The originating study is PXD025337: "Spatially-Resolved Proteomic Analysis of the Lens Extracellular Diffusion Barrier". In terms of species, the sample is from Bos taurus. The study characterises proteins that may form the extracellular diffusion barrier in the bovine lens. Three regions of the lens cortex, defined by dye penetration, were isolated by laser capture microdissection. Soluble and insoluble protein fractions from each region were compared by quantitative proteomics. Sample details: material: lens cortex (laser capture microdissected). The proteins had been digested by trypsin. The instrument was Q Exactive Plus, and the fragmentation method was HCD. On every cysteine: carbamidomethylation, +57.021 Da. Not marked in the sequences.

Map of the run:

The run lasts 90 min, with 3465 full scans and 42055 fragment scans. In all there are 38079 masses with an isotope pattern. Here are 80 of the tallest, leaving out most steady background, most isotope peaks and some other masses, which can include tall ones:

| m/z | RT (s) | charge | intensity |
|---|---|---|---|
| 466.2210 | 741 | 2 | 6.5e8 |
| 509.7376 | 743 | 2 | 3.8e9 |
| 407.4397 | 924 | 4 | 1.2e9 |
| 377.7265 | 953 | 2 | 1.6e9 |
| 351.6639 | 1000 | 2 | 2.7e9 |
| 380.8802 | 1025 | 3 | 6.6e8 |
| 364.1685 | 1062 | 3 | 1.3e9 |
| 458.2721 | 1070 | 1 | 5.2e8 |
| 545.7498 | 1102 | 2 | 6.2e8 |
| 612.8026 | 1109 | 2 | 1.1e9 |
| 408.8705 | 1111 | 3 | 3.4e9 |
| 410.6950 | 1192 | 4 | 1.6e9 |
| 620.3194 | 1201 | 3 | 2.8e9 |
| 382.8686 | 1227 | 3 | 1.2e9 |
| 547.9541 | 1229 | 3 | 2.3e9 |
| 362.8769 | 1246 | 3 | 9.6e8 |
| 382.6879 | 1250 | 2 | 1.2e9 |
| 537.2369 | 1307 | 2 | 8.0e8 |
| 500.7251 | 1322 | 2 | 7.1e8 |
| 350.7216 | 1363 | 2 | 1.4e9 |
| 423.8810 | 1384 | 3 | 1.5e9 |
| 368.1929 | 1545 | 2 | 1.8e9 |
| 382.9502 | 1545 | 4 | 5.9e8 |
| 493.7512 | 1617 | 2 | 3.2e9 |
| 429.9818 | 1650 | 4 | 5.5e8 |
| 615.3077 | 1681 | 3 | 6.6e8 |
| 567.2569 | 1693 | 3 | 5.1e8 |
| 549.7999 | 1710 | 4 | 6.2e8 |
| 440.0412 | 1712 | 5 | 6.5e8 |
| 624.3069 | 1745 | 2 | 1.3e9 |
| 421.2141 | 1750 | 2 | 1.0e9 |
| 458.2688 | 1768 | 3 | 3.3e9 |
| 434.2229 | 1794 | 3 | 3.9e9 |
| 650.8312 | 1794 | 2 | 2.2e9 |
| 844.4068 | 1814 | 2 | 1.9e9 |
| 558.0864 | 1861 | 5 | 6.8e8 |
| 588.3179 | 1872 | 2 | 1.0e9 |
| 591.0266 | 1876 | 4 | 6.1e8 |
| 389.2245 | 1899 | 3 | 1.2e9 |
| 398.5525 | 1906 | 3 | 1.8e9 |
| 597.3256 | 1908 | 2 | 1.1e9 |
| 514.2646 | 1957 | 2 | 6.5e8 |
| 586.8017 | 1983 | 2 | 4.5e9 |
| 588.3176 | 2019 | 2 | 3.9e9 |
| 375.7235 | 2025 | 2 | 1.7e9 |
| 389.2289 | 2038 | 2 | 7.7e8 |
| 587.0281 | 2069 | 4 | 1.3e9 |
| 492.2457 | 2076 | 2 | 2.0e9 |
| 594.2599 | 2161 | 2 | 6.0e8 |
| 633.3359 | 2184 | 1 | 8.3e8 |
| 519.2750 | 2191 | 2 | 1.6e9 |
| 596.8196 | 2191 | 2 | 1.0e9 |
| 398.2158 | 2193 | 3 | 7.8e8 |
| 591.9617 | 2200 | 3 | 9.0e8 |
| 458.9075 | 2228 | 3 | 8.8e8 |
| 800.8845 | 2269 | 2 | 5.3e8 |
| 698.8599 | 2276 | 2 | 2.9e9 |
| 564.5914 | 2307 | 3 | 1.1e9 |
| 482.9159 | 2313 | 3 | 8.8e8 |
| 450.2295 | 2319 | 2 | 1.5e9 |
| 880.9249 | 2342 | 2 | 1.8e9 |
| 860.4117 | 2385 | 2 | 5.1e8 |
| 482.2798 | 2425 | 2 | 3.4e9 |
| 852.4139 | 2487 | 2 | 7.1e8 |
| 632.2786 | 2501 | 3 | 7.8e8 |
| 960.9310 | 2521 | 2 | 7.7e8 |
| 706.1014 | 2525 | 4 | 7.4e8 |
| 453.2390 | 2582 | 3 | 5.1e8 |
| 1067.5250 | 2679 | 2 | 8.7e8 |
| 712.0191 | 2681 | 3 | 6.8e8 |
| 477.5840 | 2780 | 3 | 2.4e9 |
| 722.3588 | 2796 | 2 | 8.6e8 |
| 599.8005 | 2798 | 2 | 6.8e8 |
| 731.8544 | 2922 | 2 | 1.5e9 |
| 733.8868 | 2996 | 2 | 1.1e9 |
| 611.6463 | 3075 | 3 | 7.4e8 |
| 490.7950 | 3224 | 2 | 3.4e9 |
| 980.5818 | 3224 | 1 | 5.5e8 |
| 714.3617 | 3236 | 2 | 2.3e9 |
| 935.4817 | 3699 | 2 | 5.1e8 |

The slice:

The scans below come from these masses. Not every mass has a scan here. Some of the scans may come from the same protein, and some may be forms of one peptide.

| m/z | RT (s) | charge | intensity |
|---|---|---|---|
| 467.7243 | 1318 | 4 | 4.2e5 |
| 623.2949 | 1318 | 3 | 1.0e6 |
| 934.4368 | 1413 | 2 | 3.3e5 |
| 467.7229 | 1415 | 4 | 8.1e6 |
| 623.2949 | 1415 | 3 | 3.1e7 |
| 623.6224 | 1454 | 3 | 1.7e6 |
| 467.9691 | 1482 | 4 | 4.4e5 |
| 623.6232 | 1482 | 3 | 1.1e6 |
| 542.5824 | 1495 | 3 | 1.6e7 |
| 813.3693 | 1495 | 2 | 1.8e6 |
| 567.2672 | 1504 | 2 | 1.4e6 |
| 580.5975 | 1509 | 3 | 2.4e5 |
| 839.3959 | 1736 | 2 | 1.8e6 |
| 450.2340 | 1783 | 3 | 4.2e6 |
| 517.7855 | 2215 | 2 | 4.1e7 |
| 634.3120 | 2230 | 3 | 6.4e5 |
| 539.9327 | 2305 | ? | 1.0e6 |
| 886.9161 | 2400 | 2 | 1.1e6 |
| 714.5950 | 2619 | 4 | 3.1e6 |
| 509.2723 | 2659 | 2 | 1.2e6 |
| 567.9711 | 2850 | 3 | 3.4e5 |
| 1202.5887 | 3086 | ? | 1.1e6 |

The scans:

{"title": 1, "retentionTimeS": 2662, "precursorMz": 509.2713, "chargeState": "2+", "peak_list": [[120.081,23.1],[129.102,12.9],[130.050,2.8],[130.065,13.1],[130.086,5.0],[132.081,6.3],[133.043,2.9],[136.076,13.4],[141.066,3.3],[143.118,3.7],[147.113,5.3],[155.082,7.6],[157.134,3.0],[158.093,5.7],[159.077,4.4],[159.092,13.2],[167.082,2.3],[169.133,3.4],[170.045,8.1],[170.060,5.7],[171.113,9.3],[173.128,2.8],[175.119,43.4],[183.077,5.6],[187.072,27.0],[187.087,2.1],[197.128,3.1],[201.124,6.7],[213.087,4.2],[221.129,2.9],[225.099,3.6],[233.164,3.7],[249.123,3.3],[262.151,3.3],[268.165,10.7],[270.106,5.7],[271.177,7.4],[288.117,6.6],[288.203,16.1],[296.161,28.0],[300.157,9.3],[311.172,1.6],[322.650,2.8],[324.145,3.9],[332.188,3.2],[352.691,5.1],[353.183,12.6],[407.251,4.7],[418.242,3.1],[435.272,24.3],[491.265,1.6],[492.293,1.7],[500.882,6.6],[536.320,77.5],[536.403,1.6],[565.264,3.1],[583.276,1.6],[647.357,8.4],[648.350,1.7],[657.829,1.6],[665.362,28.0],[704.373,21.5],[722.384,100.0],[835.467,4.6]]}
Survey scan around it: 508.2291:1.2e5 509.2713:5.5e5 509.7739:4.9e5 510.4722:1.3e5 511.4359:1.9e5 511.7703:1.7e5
Annotated peaks:
120.08: Imm-F
143.12: int LG-CO
155.08: a2
158.09: y1-NH3
159.08: int GE-CO
171.11: int LG
175.12: y1
183.08: b2
187.07: int GE
221.13: int TF-CO
249.12: int TF
268.17: a3
271.18: y2-NH3
288.12: int GET
288.20: y2
296.16: b3
300.16: int LGE
352.69: y6-H2O++
353.18: b4
418.24: y7++
435.27: y3
536.32: y4
565.26: b6-H2O
583.28: b6
647.36: y5-H2O
665.36: y5
704.37: y6-H2O
722.38: y6
835.47: y7
First choice: (pyro)-QALGETFIR
Posterior probability: 99%
Protein: Lengsin (LGSN, F1MZE0)

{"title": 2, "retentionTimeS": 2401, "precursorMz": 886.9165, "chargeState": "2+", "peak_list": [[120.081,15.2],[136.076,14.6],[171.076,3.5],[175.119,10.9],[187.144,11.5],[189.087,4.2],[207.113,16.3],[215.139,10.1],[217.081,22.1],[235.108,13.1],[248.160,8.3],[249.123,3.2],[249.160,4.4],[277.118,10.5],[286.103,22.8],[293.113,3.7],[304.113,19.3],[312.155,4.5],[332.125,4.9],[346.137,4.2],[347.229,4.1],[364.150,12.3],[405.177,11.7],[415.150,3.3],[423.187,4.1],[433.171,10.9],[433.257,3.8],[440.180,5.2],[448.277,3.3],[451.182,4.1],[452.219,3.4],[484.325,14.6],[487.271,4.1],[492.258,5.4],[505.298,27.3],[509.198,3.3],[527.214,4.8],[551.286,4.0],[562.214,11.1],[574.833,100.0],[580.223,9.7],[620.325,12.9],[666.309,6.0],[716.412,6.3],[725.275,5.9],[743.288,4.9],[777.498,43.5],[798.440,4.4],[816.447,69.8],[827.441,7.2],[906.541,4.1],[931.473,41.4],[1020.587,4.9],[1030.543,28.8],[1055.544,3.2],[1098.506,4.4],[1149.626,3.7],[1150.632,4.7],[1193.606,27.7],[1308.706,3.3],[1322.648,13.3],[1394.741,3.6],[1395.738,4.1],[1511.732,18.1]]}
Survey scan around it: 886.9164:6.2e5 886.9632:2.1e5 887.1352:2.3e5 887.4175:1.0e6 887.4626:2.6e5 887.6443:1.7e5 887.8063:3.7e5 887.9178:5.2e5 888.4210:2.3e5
Annotated peaks:
120.08: Imm-F
136.08: Imm-Y
189.09: a2
207.11: int SF-CO
217.08: b2
235.11: int SF
248.16: y2
249.12: int FE-CO
277.12: int FE
286.10: b3-H2O
293.11: int EY
304.11: b3
312.16: int VDP
346.14: int SFE-H2O
347.23: y3
364.15: int SFE
423.19: a4
433.17: b4-H2O
440.18: int FEY
448.28: y4
451.18: b4
505.30: y5
527.21: int SFEY
562.21: b5-H2O
580.22: b5
620.33: y6
725.28: b6-H2O
743.29: b6
798.44: y8-H2O
816.45: y8
931.47: y9
1030.54: y10
1193.61: y11
1322.65: y12
First choice: TDSFEYVDPVDGTVTK
Posterior probability: 99%
Protein: PGM5 protein (PGM5, A6QNJ7)
Probably mixed in: TLYSSAENEPPVPLVR/2 at m/z 886.46, with y1 175.12, b2 215.14, y4 484.33, y7 777.50, y8 906.54, y9 1020.59, y10 1149.63

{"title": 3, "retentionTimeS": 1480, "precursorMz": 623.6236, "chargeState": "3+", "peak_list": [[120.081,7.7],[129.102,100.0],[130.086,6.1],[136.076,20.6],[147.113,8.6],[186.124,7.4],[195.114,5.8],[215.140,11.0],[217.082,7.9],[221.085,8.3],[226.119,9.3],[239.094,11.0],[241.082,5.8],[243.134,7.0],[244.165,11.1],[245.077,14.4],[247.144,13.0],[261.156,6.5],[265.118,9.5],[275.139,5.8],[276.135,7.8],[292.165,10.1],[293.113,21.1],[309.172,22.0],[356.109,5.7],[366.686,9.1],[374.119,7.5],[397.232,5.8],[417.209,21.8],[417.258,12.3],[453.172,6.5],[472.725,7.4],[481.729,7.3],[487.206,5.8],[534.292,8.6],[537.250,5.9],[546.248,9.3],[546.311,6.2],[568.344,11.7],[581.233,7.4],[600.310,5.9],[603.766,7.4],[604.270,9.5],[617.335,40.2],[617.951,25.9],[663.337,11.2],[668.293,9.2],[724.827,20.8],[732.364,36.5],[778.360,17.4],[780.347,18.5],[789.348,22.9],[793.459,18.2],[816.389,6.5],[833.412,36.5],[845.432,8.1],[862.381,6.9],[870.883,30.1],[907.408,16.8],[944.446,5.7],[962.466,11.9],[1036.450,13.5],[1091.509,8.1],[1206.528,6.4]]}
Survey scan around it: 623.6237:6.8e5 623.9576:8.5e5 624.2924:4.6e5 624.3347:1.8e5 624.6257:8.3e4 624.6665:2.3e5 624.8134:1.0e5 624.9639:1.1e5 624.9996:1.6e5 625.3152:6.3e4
Annotated peaks:
129.10: y1-H2O
130.09: y1-NH3
136.08: Imm-Y
147.11: y1
215.14: int EL-CO
217.08: int TD
243.13: int EL
245.08: int EN(deam)
261.16: y2
265.12: int YE-CO
275.14: b2-NH3
292.17: b2
293.11: int YE
309.17: y5++
356.11: int EN(deam)E-H2O
366.69: y6++
374.12: int EN(deam)E
417.21: y7++
417.26: y3
472.73: y8-H2O++
481.73: y8++
487.21: int ELEN(deam)
534.29: b4
537.25: y9-H2O++
546.25: y9++
600.31: y5-NH3
603.77: y10++
604.27: y10++ isotope
617.34: y5
617.95: precursor-NH3+++
663.34: b5
668.29: y11++
724.83: y12++
732.36: y6
778.36: b6
780.35: y13-H2O++
789.35: y13++
816.39: y7-NH3
833.41: y7
862.38: y14-NH3++
870.88: y14++
907.41: b7
944.45: y8-H2O
962.47: y8
1036.45: b8
1091.51: y9
1206.53: y10
First choice: KYELEN(deam)EETDAERNK
Posterior probability: 99%
Protein: Lengsin (LGSN, F1MZE0)

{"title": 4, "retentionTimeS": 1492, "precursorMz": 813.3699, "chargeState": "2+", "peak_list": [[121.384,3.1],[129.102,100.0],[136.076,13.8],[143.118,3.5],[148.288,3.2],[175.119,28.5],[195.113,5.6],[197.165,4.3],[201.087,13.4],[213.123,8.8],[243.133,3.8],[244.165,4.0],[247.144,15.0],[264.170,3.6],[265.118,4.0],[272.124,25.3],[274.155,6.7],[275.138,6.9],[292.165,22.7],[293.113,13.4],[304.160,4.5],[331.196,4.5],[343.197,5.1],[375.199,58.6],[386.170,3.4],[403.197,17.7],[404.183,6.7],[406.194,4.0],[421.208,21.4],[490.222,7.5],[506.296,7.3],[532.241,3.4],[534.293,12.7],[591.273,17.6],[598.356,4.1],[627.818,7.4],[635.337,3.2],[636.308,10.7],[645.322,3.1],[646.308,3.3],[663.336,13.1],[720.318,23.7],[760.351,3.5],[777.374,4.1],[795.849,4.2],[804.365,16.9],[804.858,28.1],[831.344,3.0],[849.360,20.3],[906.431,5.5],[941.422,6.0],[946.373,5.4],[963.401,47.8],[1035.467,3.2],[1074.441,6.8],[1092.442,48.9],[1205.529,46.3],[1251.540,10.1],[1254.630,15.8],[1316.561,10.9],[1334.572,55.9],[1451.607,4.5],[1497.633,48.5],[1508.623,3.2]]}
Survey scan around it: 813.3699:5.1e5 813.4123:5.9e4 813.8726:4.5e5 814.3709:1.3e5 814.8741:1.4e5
Against scan 3, this peptide measures about 243.12 Da lighter. The peaks in common include that scan's b2, b4 and b5. Moved by the same mass: that scan's y10 to 963.40 (y8 here).
Annotated peaks:
136.08: Imm-Y
175.12: y1
201.09: int AE
243.13: int EL
264.17: a2
265.12: int YE-CO
274.16: b2-H2O
275.14: b2-NH3
292.17: b2
293.11: int YE
304.16: y2
375.20: y3
403.20: b3-H2O
404.18: b3-NH3
406.19: int YEL
421.21: b3
490.22: y4
506.30: a4
534.29: b4
591.27: y5
635.34: a5
645.32: b5-H2O
646.31: b5-NH3
663.34: b5
720.32: y6
760.35: b6-NH3
777.37: b6
804.37: precursor-H2O++
804.86: precursor-NH3++
831.34: y7-H2O
849.36: y7
946.37: y8-NH3
963.40: y8
1035.47: b8
1074.44: y9-H2O
1092.44: y9
1205.53: y10
1251.54: b10
1316.56: y11-H2O
1334.57: y11
1451.61: b12
1497.63: y12
First choice: KYELENEETDAER
Posterior probability: 99%
Protein: Lengsin (LGSN, F1MZE0)

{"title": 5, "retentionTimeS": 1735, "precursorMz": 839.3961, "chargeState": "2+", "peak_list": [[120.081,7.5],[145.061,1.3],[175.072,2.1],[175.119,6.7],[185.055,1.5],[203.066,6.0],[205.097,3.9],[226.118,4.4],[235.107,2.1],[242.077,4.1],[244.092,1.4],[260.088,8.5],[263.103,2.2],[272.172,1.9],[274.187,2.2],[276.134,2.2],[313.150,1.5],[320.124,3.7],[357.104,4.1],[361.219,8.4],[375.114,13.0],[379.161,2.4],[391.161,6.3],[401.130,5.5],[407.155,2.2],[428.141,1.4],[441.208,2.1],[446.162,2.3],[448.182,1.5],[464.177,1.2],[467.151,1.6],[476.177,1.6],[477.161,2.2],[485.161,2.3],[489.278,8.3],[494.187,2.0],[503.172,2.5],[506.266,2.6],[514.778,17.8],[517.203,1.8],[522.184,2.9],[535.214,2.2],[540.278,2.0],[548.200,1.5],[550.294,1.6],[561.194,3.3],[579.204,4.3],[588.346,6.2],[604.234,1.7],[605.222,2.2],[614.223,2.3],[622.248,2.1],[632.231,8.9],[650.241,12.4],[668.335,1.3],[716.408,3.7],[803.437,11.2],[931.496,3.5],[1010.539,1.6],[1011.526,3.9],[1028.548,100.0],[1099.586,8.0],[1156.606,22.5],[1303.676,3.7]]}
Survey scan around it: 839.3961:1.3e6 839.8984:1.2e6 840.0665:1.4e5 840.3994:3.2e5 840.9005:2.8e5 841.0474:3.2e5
Annotated peaks:
120.08: Imm-F
145.06: int SG
175.07: a2
175.12: y1
185.06: b2-H2O
203.07: b2
205.10: int FG
226.12: int PQ
235.11: int DF-CO
242.08: b3-H2O
260.09: b3
263.10: int DF
274.19: y2
276.13: int FGA
313.15: int PQS
320.12: int GDF
357.10: b4-H2O
361.22: y3
375.11: b4
391.16: int DFGA
407.16: int SGDF
441.21: int PQSQ
489.28: y4
494.19: a5
506.27: y9-NH3++
514.78: y9++
522.18: b5
540.28: int PQSQV
550.29: y10++
561.19: b6-H2O
579.20: b6
588.35: y5
622.25: a7
632.23: b7-H2O
650.24: b7
668.34: int PQSQVQ
716.41: y6
803.44: y7
931.50: y8
1010.54: y9-H2O
1011.53: y9-NH3
1028.55: y9
1099.59: y10
1156.61: y11
1303.68: y12
First choice: DSGDFGAPQSQVQSVR
Posterior probability: 75%
Competing matches: none of these, probability 25%

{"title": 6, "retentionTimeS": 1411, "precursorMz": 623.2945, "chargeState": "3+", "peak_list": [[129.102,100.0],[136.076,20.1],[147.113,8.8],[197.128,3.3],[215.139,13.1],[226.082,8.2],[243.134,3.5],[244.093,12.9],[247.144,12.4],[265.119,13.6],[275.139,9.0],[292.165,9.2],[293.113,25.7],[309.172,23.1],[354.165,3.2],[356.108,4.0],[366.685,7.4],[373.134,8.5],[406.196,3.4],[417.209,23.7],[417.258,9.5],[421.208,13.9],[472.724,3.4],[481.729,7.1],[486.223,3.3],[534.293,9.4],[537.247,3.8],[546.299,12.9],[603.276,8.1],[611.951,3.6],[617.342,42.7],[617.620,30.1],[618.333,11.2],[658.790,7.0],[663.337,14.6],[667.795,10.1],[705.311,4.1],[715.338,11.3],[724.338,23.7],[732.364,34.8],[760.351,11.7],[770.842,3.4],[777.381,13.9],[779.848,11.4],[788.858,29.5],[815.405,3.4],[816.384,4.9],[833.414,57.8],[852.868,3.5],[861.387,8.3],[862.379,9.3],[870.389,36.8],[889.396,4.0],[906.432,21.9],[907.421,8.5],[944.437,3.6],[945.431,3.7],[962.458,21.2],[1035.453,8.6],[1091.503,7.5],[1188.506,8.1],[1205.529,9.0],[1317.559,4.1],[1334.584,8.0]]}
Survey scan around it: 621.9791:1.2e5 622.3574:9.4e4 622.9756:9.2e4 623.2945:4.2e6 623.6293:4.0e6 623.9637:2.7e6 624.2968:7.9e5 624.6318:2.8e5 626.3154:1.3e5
Against scan 3, the neutral mass is about 0.99 Da lighter. Recurring here: scan 3's y5++, y6, y6++, y7, y7++, y8, y8++ and y9. Shifted by that mass, divided by the ion's charge: scan 3's b6 to 777.38, b7 to 906.43, b8 to 1035.45, y10 to 1205.53, y10++ to 603.28.
Annotated peaks:
129.10: y1-H2O
136.08: Imm-Y
147.11: y1
215.14: int EL-CO
226.08: int EN-H2O
243.13: int EL
244.09: int EN
265.12: int YE-CO
275.14: b2-NH3
292.17: b2
293.11: int YE
309.17: y5++
366.69: y6++
373.13: int ENE
406.20: int YEL
417.21: y7++
417.26: y3
421.21: b3
472.72: y8-H2O++
481.73: y8++
486.22: int ELEN
534.29: b4
537.25: y9-H2O++
546.30: y4
603.28: y10++
617.34: y5
617.62: precursor-NH3+++
658.79: y11-H2O++
663.34: b5
667.80: y11++
715.34: y6-NH3
724.34: y12++
732.36: y6
760.35: b6-NH3
777.38: b6
779.85: y13-H2O++
788.86: y13++
815.41: y7-H2O
816.38: y7-NH3
833.41: y7
852.87: b14-NH3++
861.39: b14++
870.39: y14++
889.40: b7-NH3
906.43: b7
944.44: y8-H2O
945.43: y8-NH3
962.46: y8
1035.45: b8
1091.50: y9
1188.51: y10-NH3
1205.53: y10
1317.56: y11-NH3
1334.58: y11
First choice: KYELENEETDAERNK
Posterior probability: 99%
Protein: Lengsin (LGSN, F1MZE0)

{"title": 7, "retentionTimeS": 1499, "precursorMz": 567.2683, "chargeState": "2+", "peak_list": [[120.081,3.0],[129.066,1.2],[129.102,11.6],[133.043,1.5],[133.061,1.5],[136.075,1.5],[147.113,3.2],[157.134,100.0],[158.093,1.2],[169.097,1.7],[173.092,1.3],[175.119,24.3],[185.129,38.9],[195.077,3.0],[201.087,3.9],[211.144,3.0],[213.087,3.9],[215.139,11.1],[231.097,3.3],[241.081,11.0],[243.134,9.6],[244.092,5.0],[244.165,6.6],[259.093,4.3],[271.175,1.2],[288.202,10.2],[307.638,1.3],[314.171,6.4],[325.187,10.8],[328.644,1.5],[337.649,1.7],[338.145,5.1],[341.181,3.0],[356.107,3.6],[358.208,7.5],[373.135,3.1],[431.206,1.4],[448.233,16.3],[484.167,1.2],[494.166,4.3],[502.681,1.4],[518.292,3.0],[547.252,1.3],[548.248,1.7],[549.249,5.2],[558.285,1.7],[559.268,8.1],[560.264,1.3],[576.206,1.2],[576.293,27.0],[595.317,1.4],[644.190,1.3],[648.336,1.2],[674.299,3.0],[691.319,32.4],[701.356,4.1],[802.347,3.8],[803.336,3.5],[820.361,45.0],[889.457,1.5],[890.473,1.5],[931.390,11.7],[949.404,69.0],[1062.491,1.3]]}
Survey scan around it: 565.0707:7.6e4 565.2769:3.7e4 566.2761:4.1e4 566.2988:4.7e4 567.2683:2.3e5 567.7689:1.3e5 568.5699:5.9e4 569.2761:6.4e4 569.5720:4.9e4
Annotated peaks:
133.04: Imm-C(cam)
157.13: a2
158.09: y1-NH3
175.12: y1
185.13: b2
215.14: int LE-CO
231.10: int EE-CO
241.08: int EE-H2O
243.13: int LE
244.09: int DQ
259.09: int EE
271.18: y2-NH3
288.20: y2
314.17: b3
337.65: y5-NH3++
373.14: int EDQ
431.21: y3-NH3
448.23: y3
558.29: y4-H2O
559.27: y4-NH3
576.29: y4
674.30: y5-NH3
691.32: y5
802.35: y6-H2O
803.34: y6-NH3
820.36: y6
931.39: y7-H2O
949.40: y7
1062.49: y8
First choice: ALEEDQCLR
Posterior probability: 99%
Protein: Lengsin (LGSN, F1MZE0)

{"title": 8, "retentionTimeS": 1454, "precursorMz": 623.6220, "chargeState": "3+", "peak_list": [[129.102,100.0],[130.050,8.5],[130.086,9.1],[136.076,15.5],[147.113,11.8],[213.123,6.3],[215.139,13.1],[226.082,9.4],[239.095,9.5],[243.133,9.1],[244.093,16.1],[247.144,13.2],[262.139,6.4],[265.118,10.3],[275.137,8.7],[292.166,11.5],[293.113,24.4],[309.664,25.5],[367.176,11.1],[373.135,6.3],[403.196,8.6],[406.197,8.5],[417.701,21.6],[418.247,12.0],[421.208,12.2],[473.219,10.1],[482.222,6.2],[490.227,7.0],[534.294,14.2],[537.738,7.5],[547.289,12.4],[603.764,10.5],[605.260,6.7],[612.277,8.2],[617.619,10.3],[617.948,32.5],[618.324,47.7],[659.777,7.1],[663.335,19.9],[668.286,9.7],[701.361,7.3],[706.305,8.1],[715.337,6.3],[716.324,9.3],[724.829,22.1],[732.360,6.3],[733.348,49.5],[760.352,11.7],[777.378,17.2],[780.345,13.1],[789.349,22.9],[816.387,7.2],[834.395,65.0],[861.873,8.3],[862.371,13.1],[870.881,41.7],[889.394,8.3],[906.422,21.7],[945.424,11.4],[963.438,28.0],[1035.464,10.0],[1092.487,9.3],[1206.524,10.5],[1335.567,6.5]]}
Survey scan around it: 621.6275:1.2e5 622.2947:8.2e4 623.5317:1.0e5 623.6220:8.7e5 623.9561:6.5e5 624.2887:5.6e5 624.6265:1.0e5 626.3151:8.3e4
Same precursor as scan 3 and at about the same time. A modification may sit on another residue here, which would move the fragments between the two sites. Shared peaks include that scan's b5, y1, y10, y10++, y11++, y12++, y13++ and y14++.
Annotated peaks:
129.10: y1-H2O
130.09: y1-NH3
136.08: Imm-Y
147.11: y1
215.14: int EL-CO
226.08: int EN-H2O
243.13: int EL
244.09: int EN
262.14: y2
265.12: int YE-CO
275.14: b2-NH3
292.17: b2
293.11: int YE
309.66: y5++
367.18: y6++
373.14: int ENE
403.20: b3-H2O
406.20: int YEL
417.70: y7++
421.21: b3
473.22: y8-H2O++
482.22: y8++
534.29: b4
537.74: y9-H2O++
547.29: y4
603.76: y10++
617.62: precursor-H2O+++
617.95: precursor-NH3+++
618.32: y5
659.78: y11-NH3++
663.34: b5
668.29: y11++
715.34: y6-H2O
716.32: y6-NH3
724.83: y12++
733.35: y6
760.35: b6-NH3
777.38: b6
780.35: y13-H2O++
789.35: y13++
816.39: y7-H2O
834.40: y7
861.87: b14++
862.37: y14-NH3++
870.88: y14++
889.39: b7-NH3
906.42: b7
945.42: y8-H2O
963.44: y8
1035.46: b8
1092.49: y9
1206.52: y10
1335.57: y11
First choice: KYELENEETDAERN(deam)K
Posterior probability: 99%
Protein: Lengsin (LGSN, F1MZE0)

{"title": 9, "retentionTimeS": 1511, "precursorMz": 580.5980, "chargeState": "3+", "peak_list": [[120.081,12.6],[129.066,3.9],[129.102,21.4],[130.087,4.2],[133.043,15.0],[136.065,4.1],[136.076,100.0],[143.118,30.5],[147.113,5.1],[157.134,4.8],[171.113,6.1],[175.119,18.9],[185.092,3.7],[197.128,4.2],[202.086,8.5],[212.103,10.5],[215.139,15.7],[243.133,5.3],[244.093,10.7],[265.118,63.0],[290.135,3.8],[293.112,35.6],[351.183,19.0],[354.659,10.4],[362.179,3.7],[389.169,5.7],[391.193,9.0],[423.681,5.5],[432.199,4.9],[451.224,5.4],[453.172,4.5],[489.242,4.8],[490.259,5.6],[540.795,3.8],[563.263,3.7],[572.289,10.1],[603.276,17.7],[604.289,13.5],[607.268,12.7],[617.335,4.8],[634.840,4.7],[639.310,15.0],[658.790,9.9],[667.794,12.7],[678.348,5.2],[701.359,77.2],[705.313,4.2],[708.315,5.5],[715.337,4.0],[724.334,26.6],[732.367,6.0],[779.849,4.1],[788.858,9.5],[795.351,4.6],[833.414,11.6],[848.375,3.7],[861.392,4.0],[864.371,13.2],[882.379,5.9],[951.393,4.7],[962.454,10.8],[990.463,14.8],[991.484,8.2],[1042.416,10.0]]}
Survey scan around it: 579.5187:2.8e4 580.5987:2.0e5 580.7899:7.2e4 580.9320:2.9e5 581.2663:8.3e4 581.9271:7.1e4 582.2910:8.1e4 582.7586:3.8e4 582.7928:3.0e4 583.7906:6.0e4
Relative to scan 6, the neutral mass is about 128.09 Da lighter. Shared peaks include scan 6's y5, y6, y7, y8, y10++, y11++, y12++ and y13++. Moved by the same mass: scan 6's b3 to 293.11 (b2 here).
Annotated peaks:
129.10: y1-H2O
130.09: y1-NH3
136.08: Imm-Y
147.11: y1
215.14: int EL-CO
243.13: int EL
244.09: int EN
265.12: a2
293.11: b2
603.28: y10++
617.34: y5
658.79: y11-H2O++
667.79: y11++
715.34: y6-NH3
724.33: y12++
732.37: y6
779.85: y13-H2O++
788.86: y13++
833.41: y7
962.45: y8
First choice: YELENEETDAERNK
Posterior probability: 99%
Protein: Lengsin (LGSN, F1MZE0)

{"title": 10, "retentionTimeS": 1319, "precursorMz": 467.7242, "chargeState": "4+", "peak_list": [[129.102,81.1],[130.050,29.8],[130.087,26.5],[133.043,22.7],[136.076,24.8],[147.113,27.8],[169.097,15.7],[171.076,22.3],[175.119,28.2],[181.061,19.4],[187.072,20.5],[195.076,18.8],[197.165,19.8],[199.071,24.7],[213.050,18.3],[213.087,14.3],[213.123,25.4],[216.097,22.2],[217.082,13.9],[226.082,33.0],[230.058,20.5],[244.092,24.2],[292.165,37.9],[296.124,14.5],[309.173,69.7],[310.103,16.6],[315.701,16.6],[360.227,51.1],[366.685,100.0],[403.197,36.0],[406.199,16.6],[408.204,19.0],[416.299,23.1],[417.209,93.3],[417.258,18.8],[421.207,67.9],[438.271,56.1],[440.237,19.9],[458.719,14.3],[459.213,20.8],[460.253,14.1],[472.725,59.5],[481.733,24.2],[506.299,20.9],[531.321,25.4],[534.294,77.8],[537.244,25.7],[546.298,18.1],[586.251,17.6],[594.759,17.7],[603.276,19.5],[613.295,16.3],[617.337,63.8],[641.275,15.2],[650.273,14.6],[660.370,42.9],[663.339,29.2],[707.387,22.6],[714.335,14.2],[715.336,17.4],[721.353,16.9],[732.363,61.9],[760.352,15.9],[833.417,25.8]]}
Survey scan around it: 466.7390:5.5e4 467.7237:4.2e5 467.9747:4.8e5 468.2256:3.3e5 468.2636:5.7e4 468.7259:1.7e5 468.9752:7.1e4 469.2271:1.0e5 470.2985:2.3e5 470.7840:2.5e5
The same neutral mass as scan 6, at another charge, but 2 min earlier. Recurring here: scan 6's y5, y5++, y6, y6++, y7, y7++, y8++ and y10++.
Annotated peaks:
129.10: y1-H2O
130.09: y1-NH3
136.08: Imm-Y
147.11: y1
187.07: int DA
199.07: int TD-H2O
216.10: int EN-CO
217.08: int TD
226.08: int EN-H2O
244.09: int EN
292.17: b2
309.17: y5++
366.69: y6++
403.20: b3-H2O
406.20: int YEL
408.20: y7-H2O++
417.21: y7++
417.26: y3
421.21: b3
472.73: y8-H2O++
481.73: y8++
506.30: a4
534.29: b4
537.24: y9-H2O++
546.30: y4
594.76: y10-NH3++
603.28: y10++
617.34: y5
663.34: b5
715.34: y6-NH3
732.36: y6
760.35: b6-NH3
833.42: y7
First choice: KYELENEETDAERNK
Posterior probability: 99%
Protein: Lengsin (LGSN, F1MZE0)

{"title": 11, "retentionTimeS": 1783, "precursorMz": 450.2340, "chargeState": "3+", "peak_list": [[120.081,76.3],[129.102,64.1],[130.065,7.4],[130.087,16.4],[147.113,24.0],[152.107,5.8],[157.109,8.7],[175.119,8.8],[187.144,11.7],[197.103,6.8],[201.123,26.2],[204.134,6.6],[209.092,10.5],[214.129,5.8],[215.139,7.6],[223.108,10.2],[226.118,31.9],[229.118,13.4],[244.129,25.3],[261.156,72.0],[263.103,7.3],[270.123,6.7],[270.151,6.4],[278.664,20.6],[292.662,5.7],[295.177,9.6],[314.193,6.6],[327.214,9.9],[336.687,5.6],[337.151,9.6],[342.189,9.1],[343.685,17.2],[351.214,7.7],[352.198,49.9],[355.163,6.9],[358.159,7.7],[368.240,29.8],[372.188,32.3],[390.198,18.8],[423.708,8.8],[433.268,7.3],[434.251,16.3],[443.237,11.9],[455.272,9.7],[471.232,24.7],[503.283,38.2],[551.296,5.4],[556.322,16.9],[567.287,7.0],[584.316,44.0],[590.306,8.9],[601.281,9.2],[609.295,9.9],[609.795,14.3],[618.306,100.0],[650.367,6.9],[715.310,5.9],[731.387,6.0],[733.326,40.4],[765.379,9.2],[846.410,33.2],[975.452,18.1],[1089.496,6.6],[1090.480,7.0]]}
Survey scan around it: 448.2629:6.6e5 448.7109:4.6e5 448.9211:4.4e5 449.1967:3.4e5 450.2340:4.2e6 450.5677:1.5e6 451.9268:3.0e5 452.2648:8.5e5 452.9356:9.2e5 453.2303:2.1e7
Annotated peaks:
120.08: Imm-F
129.10: y1-H2O
130.09: y1-NH3
147.11: y1
201.12: int DL-CO
214.13: int GR
229.12: int DL
244.13: y2-NH3
261.16: y2
263.10: int FD
292.66: b5++
327.21: b3
342.19: int GRQ
358.16: int DLE
372.19: y3-H2O
390.20: y3
423.71: b7++
455.27: b4
471.23: int GRQE
503.28: y4
556.32: a5
567.29: b5-NH3
584.32: b5
601.28: y5-NH3
609.30: y10-H2O++
609.80: y10-NH3++
618.31: y5
731.39: b6
765.38: y6
846.41: b7
First choice: LGRQEFDLENK
Posterior probability: 99%
Protein: PGM5 protein (PGM5, A6QNJ7)

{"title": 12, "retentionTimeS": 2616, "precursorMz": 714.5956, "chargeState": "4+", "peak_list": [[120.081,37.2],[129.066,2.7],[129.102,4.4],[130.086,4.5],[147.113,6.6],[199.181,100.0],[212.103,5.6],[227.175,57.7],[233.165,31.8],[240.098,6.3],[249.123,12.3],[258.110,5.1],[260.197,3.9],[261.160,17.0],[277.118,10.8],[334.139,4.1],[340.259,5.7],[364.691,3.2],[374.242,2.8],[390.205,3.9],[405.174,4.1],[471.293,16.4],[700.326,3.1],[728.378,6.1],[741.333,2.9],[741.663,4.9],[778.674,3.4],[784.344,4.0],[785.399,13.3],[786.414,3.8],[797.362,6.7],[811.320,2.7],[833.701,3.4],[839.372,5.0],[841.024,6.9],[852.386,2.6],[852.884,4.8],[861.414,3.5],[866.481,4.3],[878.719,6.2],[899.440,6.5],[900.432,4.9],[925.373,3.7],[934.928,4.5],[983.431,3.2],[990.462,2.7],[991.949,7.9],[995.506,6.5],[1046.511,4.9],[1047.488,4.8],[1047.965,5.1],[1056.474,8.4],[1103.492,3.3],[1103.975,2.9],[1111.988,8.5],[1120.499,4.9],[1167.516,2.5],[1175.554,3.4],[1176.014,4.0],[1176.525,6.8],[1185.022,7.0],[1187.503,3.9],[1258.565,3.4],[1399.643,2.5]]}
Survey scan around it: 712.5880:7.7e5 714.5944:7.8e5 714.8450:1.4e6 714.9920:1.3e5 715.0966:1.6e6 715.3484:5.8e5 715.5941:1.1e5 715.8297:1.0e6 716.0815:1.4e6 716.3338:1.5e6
Annotated peaks:
120.08: Imm-F
129.10: y1-H2O
130.09: y1-NH3
147.11: y1
199.18: a2
212.10: int PN
227.18: b2
233.17: int IF-CO
240.10: int EQ-H2O
249.12: int FE-CO
258.11: int EQ
260.20: y2
261.16: int IF
277.12: int FE
340.26: b3
364.69: y6++
374.24: y3
390.21: int IFE
405.17: int FEQ
471.29: y4
700.33: y12++
728.38: y6
785.40: y7
797.36: y14++
839.37: y21+++
852.39: y15-H2O++
852.88: y15-NH3++
899.44: y8
934.93: y16++
983.43: y17-NH3++
991.95: y17++
1046.51: y9
1047.97: y18-NH3++
1056.47: y18++
1111.99: y19-NH3++
1120.50: y19++
1175.55: y10
1176.01: y20-H2O++
1176.53: y20-H2O++ isotope
1185.02: y20++
1258.57: y21++
1399.64: y12
First choice: IIIFEQENFQGHSHEFNGPCPNLK
Posterior probability: 75%
Competing matches: none of these, probability 25%

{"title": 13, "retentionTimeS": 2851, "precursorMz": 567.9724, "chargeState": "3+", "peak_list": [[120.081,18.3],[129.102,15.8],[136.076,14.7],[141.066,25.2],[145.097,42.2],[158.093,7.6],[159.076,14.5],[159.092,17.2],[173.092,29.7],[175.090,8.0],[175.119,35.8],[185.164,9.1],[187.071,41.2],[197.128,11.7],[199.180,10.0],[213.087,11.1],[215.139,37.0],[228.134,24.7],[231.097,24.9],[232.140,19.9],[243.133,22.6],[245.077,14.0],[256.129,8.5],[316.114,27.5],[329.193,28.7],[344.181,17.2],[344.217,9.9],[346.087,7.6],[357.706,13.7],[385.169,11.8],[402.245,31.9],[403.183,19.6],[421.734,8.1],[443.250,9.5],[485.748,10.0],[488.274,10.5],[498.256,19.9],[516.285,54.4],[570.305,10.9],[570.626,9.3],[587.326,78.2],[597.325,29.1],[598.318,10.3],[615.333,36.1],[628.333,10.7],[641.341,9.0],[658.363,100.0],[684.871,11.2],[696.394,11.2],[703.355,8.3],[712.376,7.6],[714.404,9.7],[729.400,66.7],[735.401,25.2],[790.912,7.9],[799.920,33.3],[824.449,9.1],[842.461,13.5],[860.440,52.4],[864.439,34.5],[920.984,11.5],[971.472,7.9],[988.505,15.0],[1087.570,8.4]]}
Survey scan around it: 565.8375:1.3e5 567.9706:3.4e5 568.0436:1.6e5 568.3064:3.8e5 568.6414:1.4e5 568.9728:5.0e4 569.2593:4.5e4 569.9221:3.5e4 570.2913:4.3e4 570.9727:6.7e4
Annotated peaks:
145.10: a2
158.09: y1-NH3
173.09: b2
175.12: y1
213.09: int TE-H2O
215.14: int EI-CO
228.13: int VQ
231.10: int TE
232.14: y2
243.13: int EI
256.13: b3-H2O
344.18: int TEI
385.17: b4-H2O
402.25: y4
403.18: b4
443.25: int TEIV
498.26: b5-H2O
516.29: y5
570.31: y6-NH3
587.33: y6
597.33: b6-H2O
615.33: b6
641.34: y7-NH3
658.36: y7
696.39: b7-H2O
712.38: y8-NH3
714.40: b7
729.40: y8
824.45: b8-H2O
842.46: b8
860.44: y9
971.47: y10-NH3
988.51: y10
1087.57: y11
First choice: TATEIVVQMAAANGIGR
Posterior probability: 99%
Protein: PGM5 protein (PGM5, A6QNJ7)

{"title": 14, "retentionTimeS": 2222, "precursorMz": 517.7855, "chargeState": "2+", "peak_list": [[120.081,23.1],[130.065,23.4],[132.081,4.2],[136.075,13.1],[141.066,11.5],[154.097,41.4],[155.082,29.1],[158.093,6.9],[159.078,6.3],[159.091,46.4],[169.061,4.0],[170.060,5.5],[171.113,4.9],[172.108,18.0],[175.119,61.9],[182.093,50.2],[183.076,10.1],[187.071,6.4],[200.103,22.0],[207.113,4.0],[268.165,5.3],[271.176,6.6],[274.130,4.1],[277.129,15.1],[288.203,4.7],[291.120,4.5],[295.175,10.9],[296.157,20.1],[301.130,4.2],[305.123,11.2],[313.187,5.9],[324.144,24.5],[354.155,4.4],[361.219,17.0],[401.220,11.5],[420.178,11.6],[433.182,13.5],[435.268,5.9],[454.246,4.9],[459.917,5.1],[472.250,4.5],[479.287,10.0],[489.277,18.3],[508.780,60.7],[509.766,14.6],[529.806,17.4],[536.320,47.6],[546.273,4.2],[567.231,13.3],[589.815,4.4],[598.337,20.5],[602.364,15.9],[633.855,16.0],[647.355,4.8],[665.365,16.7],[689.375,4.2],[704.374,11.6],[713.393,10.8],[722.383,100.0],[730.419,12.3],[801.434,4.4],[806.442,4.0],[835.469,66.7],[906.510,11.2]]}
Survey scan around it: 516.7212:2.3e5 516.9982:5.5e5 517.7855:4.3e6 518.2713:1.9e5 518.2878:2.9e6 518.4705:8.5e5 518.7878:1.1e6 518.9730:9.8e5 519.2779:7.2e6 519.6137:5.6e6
Against scan 1, this peptide measures about 17.03 Da heavier. The peaks in common include that scan's y1, y2, y3, y4, y5, y6 and y7. Moved by the same mass: scan 1's b2 to 200.10, b3 to 313.19.
Annotated peaks:
120.08: Imm-F
158.09: y1-NH3
159.08: int GE-CO
169.06: int GE-H2O
171.11: int LG
172.11: a2
175.12: y1
182.09: b2-H2O
183.08: b2-NH3
187.07: int GE
200.10: b2
271.18: y2-NH3
288.20: y2
295.18: b3-H2O
313.19: b3
435.27: y3
508.78: precursor-H2O++
536.32: y4
647.36: y5-H2O
665.37: y5
704.37: y6-H2O
722.38: y6
835.47: y7
906.51: y8
First choice: QALGETFIR
Posterior probability: 99%
Protein: Lengsin (LGSN, F1MZE0)

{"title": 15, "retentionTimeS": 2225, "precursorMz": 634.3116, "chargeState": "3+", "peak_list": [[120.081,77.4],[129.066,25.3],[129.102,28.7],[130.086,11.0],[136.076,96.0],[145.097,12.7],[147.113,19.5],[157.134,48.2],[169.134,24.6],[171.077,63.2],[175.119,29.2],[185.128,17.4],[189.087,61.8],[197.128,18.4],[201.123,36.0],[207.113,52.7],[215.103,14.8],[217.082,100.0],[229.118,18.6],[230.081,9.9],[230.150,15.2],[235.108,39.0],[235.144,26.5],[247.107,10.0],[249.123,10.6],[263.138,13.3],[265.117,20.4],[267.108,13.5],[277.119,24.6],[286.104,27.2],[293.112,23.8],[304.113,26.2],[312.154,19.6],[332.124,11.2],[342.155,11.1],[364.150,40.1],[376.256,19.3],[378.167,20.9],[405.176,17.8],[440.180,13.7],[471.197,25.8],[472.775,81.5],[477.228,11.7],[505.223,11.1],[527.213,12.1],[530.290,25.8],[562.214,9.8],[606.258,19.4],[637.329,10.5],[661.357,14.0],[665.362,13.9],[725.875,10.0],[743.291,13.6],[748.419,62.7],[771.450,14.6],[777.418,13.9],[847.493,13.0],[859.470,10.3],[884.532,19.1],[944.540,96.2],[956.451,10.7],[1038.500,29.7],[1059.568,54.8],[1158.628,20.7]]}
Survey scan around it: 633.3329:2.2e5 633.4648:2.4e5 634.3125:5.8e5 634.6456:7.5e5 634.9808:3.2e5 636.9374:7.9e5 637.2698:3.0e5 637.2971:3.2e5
Relative to scan 2, this peptide measures about 128.09 Da heavier. Shared peaks include scan 2's b2, b3 and b6. Moved by the same mass: scan 2's y2 to 376.26 (y3 here), y6 to 748.42 (y7 here), y8 to 944.54 (y9 here), y9 to 1059.57 (y10 here), y10 to 1158.63 (y11 here).
Annotated peaks:
120.08: Imm-F
129.10: y1-H2O
130.09: y1-NH3
136.08: Imm-Y
147.11: y1
169.13: int PV-CO
189.09: a2
197.13: int PV
201.12: int TV
207.11: int SF-CO
215.10: int VD
217.08: b2
230.15: int TK
235.11: int SF
235.14: int YV-CO
249.12: int FE-CO
263.14: int YV
265.12: int EY-CO
277.12: int FE
286.10: b3-H2O
293.11: int EY
304.11: b3
312.15: int VDP
364.15: int SFE
376.26: y3
378.17: int YVD
440.18: int FEY
472.78: y9++
527.21: int SFEY
530.29: y10++
562.21: b5-H2O
661.36: y12++
725.88: y13++
743.29: b6
748.42: y7
847.49: y8
944.54: y9
1059.57: y10
1158.63: y11
First choice: TDSFEYVDPVDGTVTKK
Posterior probability: 99%
Protein: PGM5 protein (PGM5, A6QNJ7)

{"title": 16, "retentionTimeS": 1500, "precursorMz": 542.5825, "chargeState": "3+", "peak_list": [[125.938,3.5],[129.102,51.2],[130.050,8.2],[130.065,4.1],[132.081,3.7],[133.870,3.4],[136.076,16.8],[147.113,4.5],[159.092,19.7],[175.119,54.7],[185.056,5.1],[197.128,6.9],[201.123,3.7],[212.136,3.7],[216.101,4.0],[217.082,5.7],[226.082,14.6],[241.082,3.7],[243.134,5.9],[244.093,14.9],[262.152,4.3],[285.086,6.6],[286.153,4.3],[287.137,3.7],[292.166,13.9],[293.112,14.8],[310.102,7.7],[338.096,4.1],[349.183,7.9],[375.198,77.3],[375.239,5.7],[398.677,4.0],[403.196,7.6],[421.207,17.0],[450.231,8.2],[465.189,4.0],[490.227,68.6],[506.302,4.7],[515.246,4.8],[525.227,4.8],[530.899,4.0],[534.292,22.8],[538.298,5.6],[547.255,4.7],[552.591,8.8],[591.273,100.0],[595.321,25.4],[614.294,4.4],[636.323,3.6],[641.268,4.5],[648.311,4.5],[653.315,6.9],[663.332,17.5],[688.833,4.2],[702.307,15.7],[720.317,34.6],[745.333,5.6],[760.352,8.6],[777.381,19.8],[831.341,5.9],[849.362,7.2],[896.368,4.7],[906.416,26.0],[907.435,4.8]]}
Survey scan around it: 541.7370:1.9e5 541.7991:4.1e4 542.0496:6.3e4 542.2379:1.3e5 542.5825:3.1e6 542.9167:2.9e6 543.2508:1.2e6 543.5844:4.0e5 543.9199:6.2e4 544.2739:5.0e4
Same neutral mass as scan 4, at another charge and at about the same time. Recurring here: that scan's b5, b6, y1, y3, y4, y5, y6 and y7.
Annotated peaks:
136.08: Imm-Y
175.12: y1
217.08: int TD
226.08: int EN-H2O
243.13: int EL
244.09: int EN
286.15: y2-H2O
287.14: y2-NH3
292.17: b2
293.11: int YE
375.20: y3
403.20: b3-H2O
421.21: b3
490.23: y4
534.29: b4
591.27: y5
663.33: b5
702.31: y6-H2O
720.32: y6
760.35: b6-NH3
777.38: b6
831.34: y7-H2O
849.36: y7
906.42: b7
First choice: KYELENEETDAER
Posterior probability: 99%
Protein: Lengsin (LGSN, F1MZE0)

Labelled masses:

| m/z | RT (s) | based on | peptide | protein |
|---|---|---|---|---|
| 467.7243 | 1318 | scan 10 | KYELENEETDAERNK | LGSN |
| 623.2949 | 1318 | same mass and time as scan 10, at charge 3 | KYELENEETDAERNK | LGSN |
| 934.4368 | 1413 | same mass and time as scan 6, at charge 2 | KYELENEETDAERNK | LGSN |
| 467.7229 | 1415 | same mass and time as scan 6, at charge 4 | KYELENEETDAERNK | LGSN |
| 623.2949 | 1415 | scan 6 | KYELENEETDAERNK | LGSN |
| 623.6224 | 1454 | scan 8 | KYELENEETDAERN(deam)K | LGSN |
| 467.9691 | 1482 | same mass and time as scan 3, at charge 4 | KYELEN(deam)EETDAERNK | LGSN |
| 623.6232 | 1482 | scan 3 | KYELEN(deam)EETDAERNK | LGSN |
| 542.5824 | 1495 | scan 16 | KYELENEETDAER | LGSN |
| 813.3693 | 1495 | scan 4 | KYELENEETDAER | LGSN |
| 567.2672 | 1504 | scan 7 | ALEEDQCLR | LGSN |
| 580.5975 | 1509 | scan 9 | YELENEETDAERNK | LGSN |
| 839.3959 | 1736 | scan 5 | DSGDFGAPQSQVQSVR (uncertain) | - |
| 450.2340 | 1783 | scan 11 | LGRQEFDLENK | PGM5 |
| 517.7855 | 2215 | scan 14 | QALGETFIR | LGSN |
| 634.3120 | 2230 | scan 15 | TDSFEYVDPVDGTVTKK | PGM5 |
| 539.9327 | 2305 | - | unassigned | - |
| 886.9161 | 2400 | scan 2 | TDSFEYVDPVDGTVTK | PGM5 |
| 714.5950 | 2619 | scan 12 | IIIFEQENFQGHSHEFNGPCPNLK (uncertain) | - |
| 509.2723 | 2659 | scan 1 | (pyro)-QALGETFIR | LGSN |
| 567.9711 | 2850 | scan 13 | TATEIVVQMAAANGIGR | PGM5 |
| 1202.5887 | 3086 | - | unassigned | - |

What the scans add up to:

- Scans 1, 3, 4, 6, 7, 8, 9, 10, 14 and 16: 5 peptides of Lengsin (LGSN, F1MZE0). These scans cover residues 530-547 and 554-568 of its 574 residues.
- Scans 2, 11, 13 and 15: 4 peptides of PGM5 protein (PGM5, A6QNJ7). These scans cover residues 74-90, 175-185 and 476-492 of its 567 residues.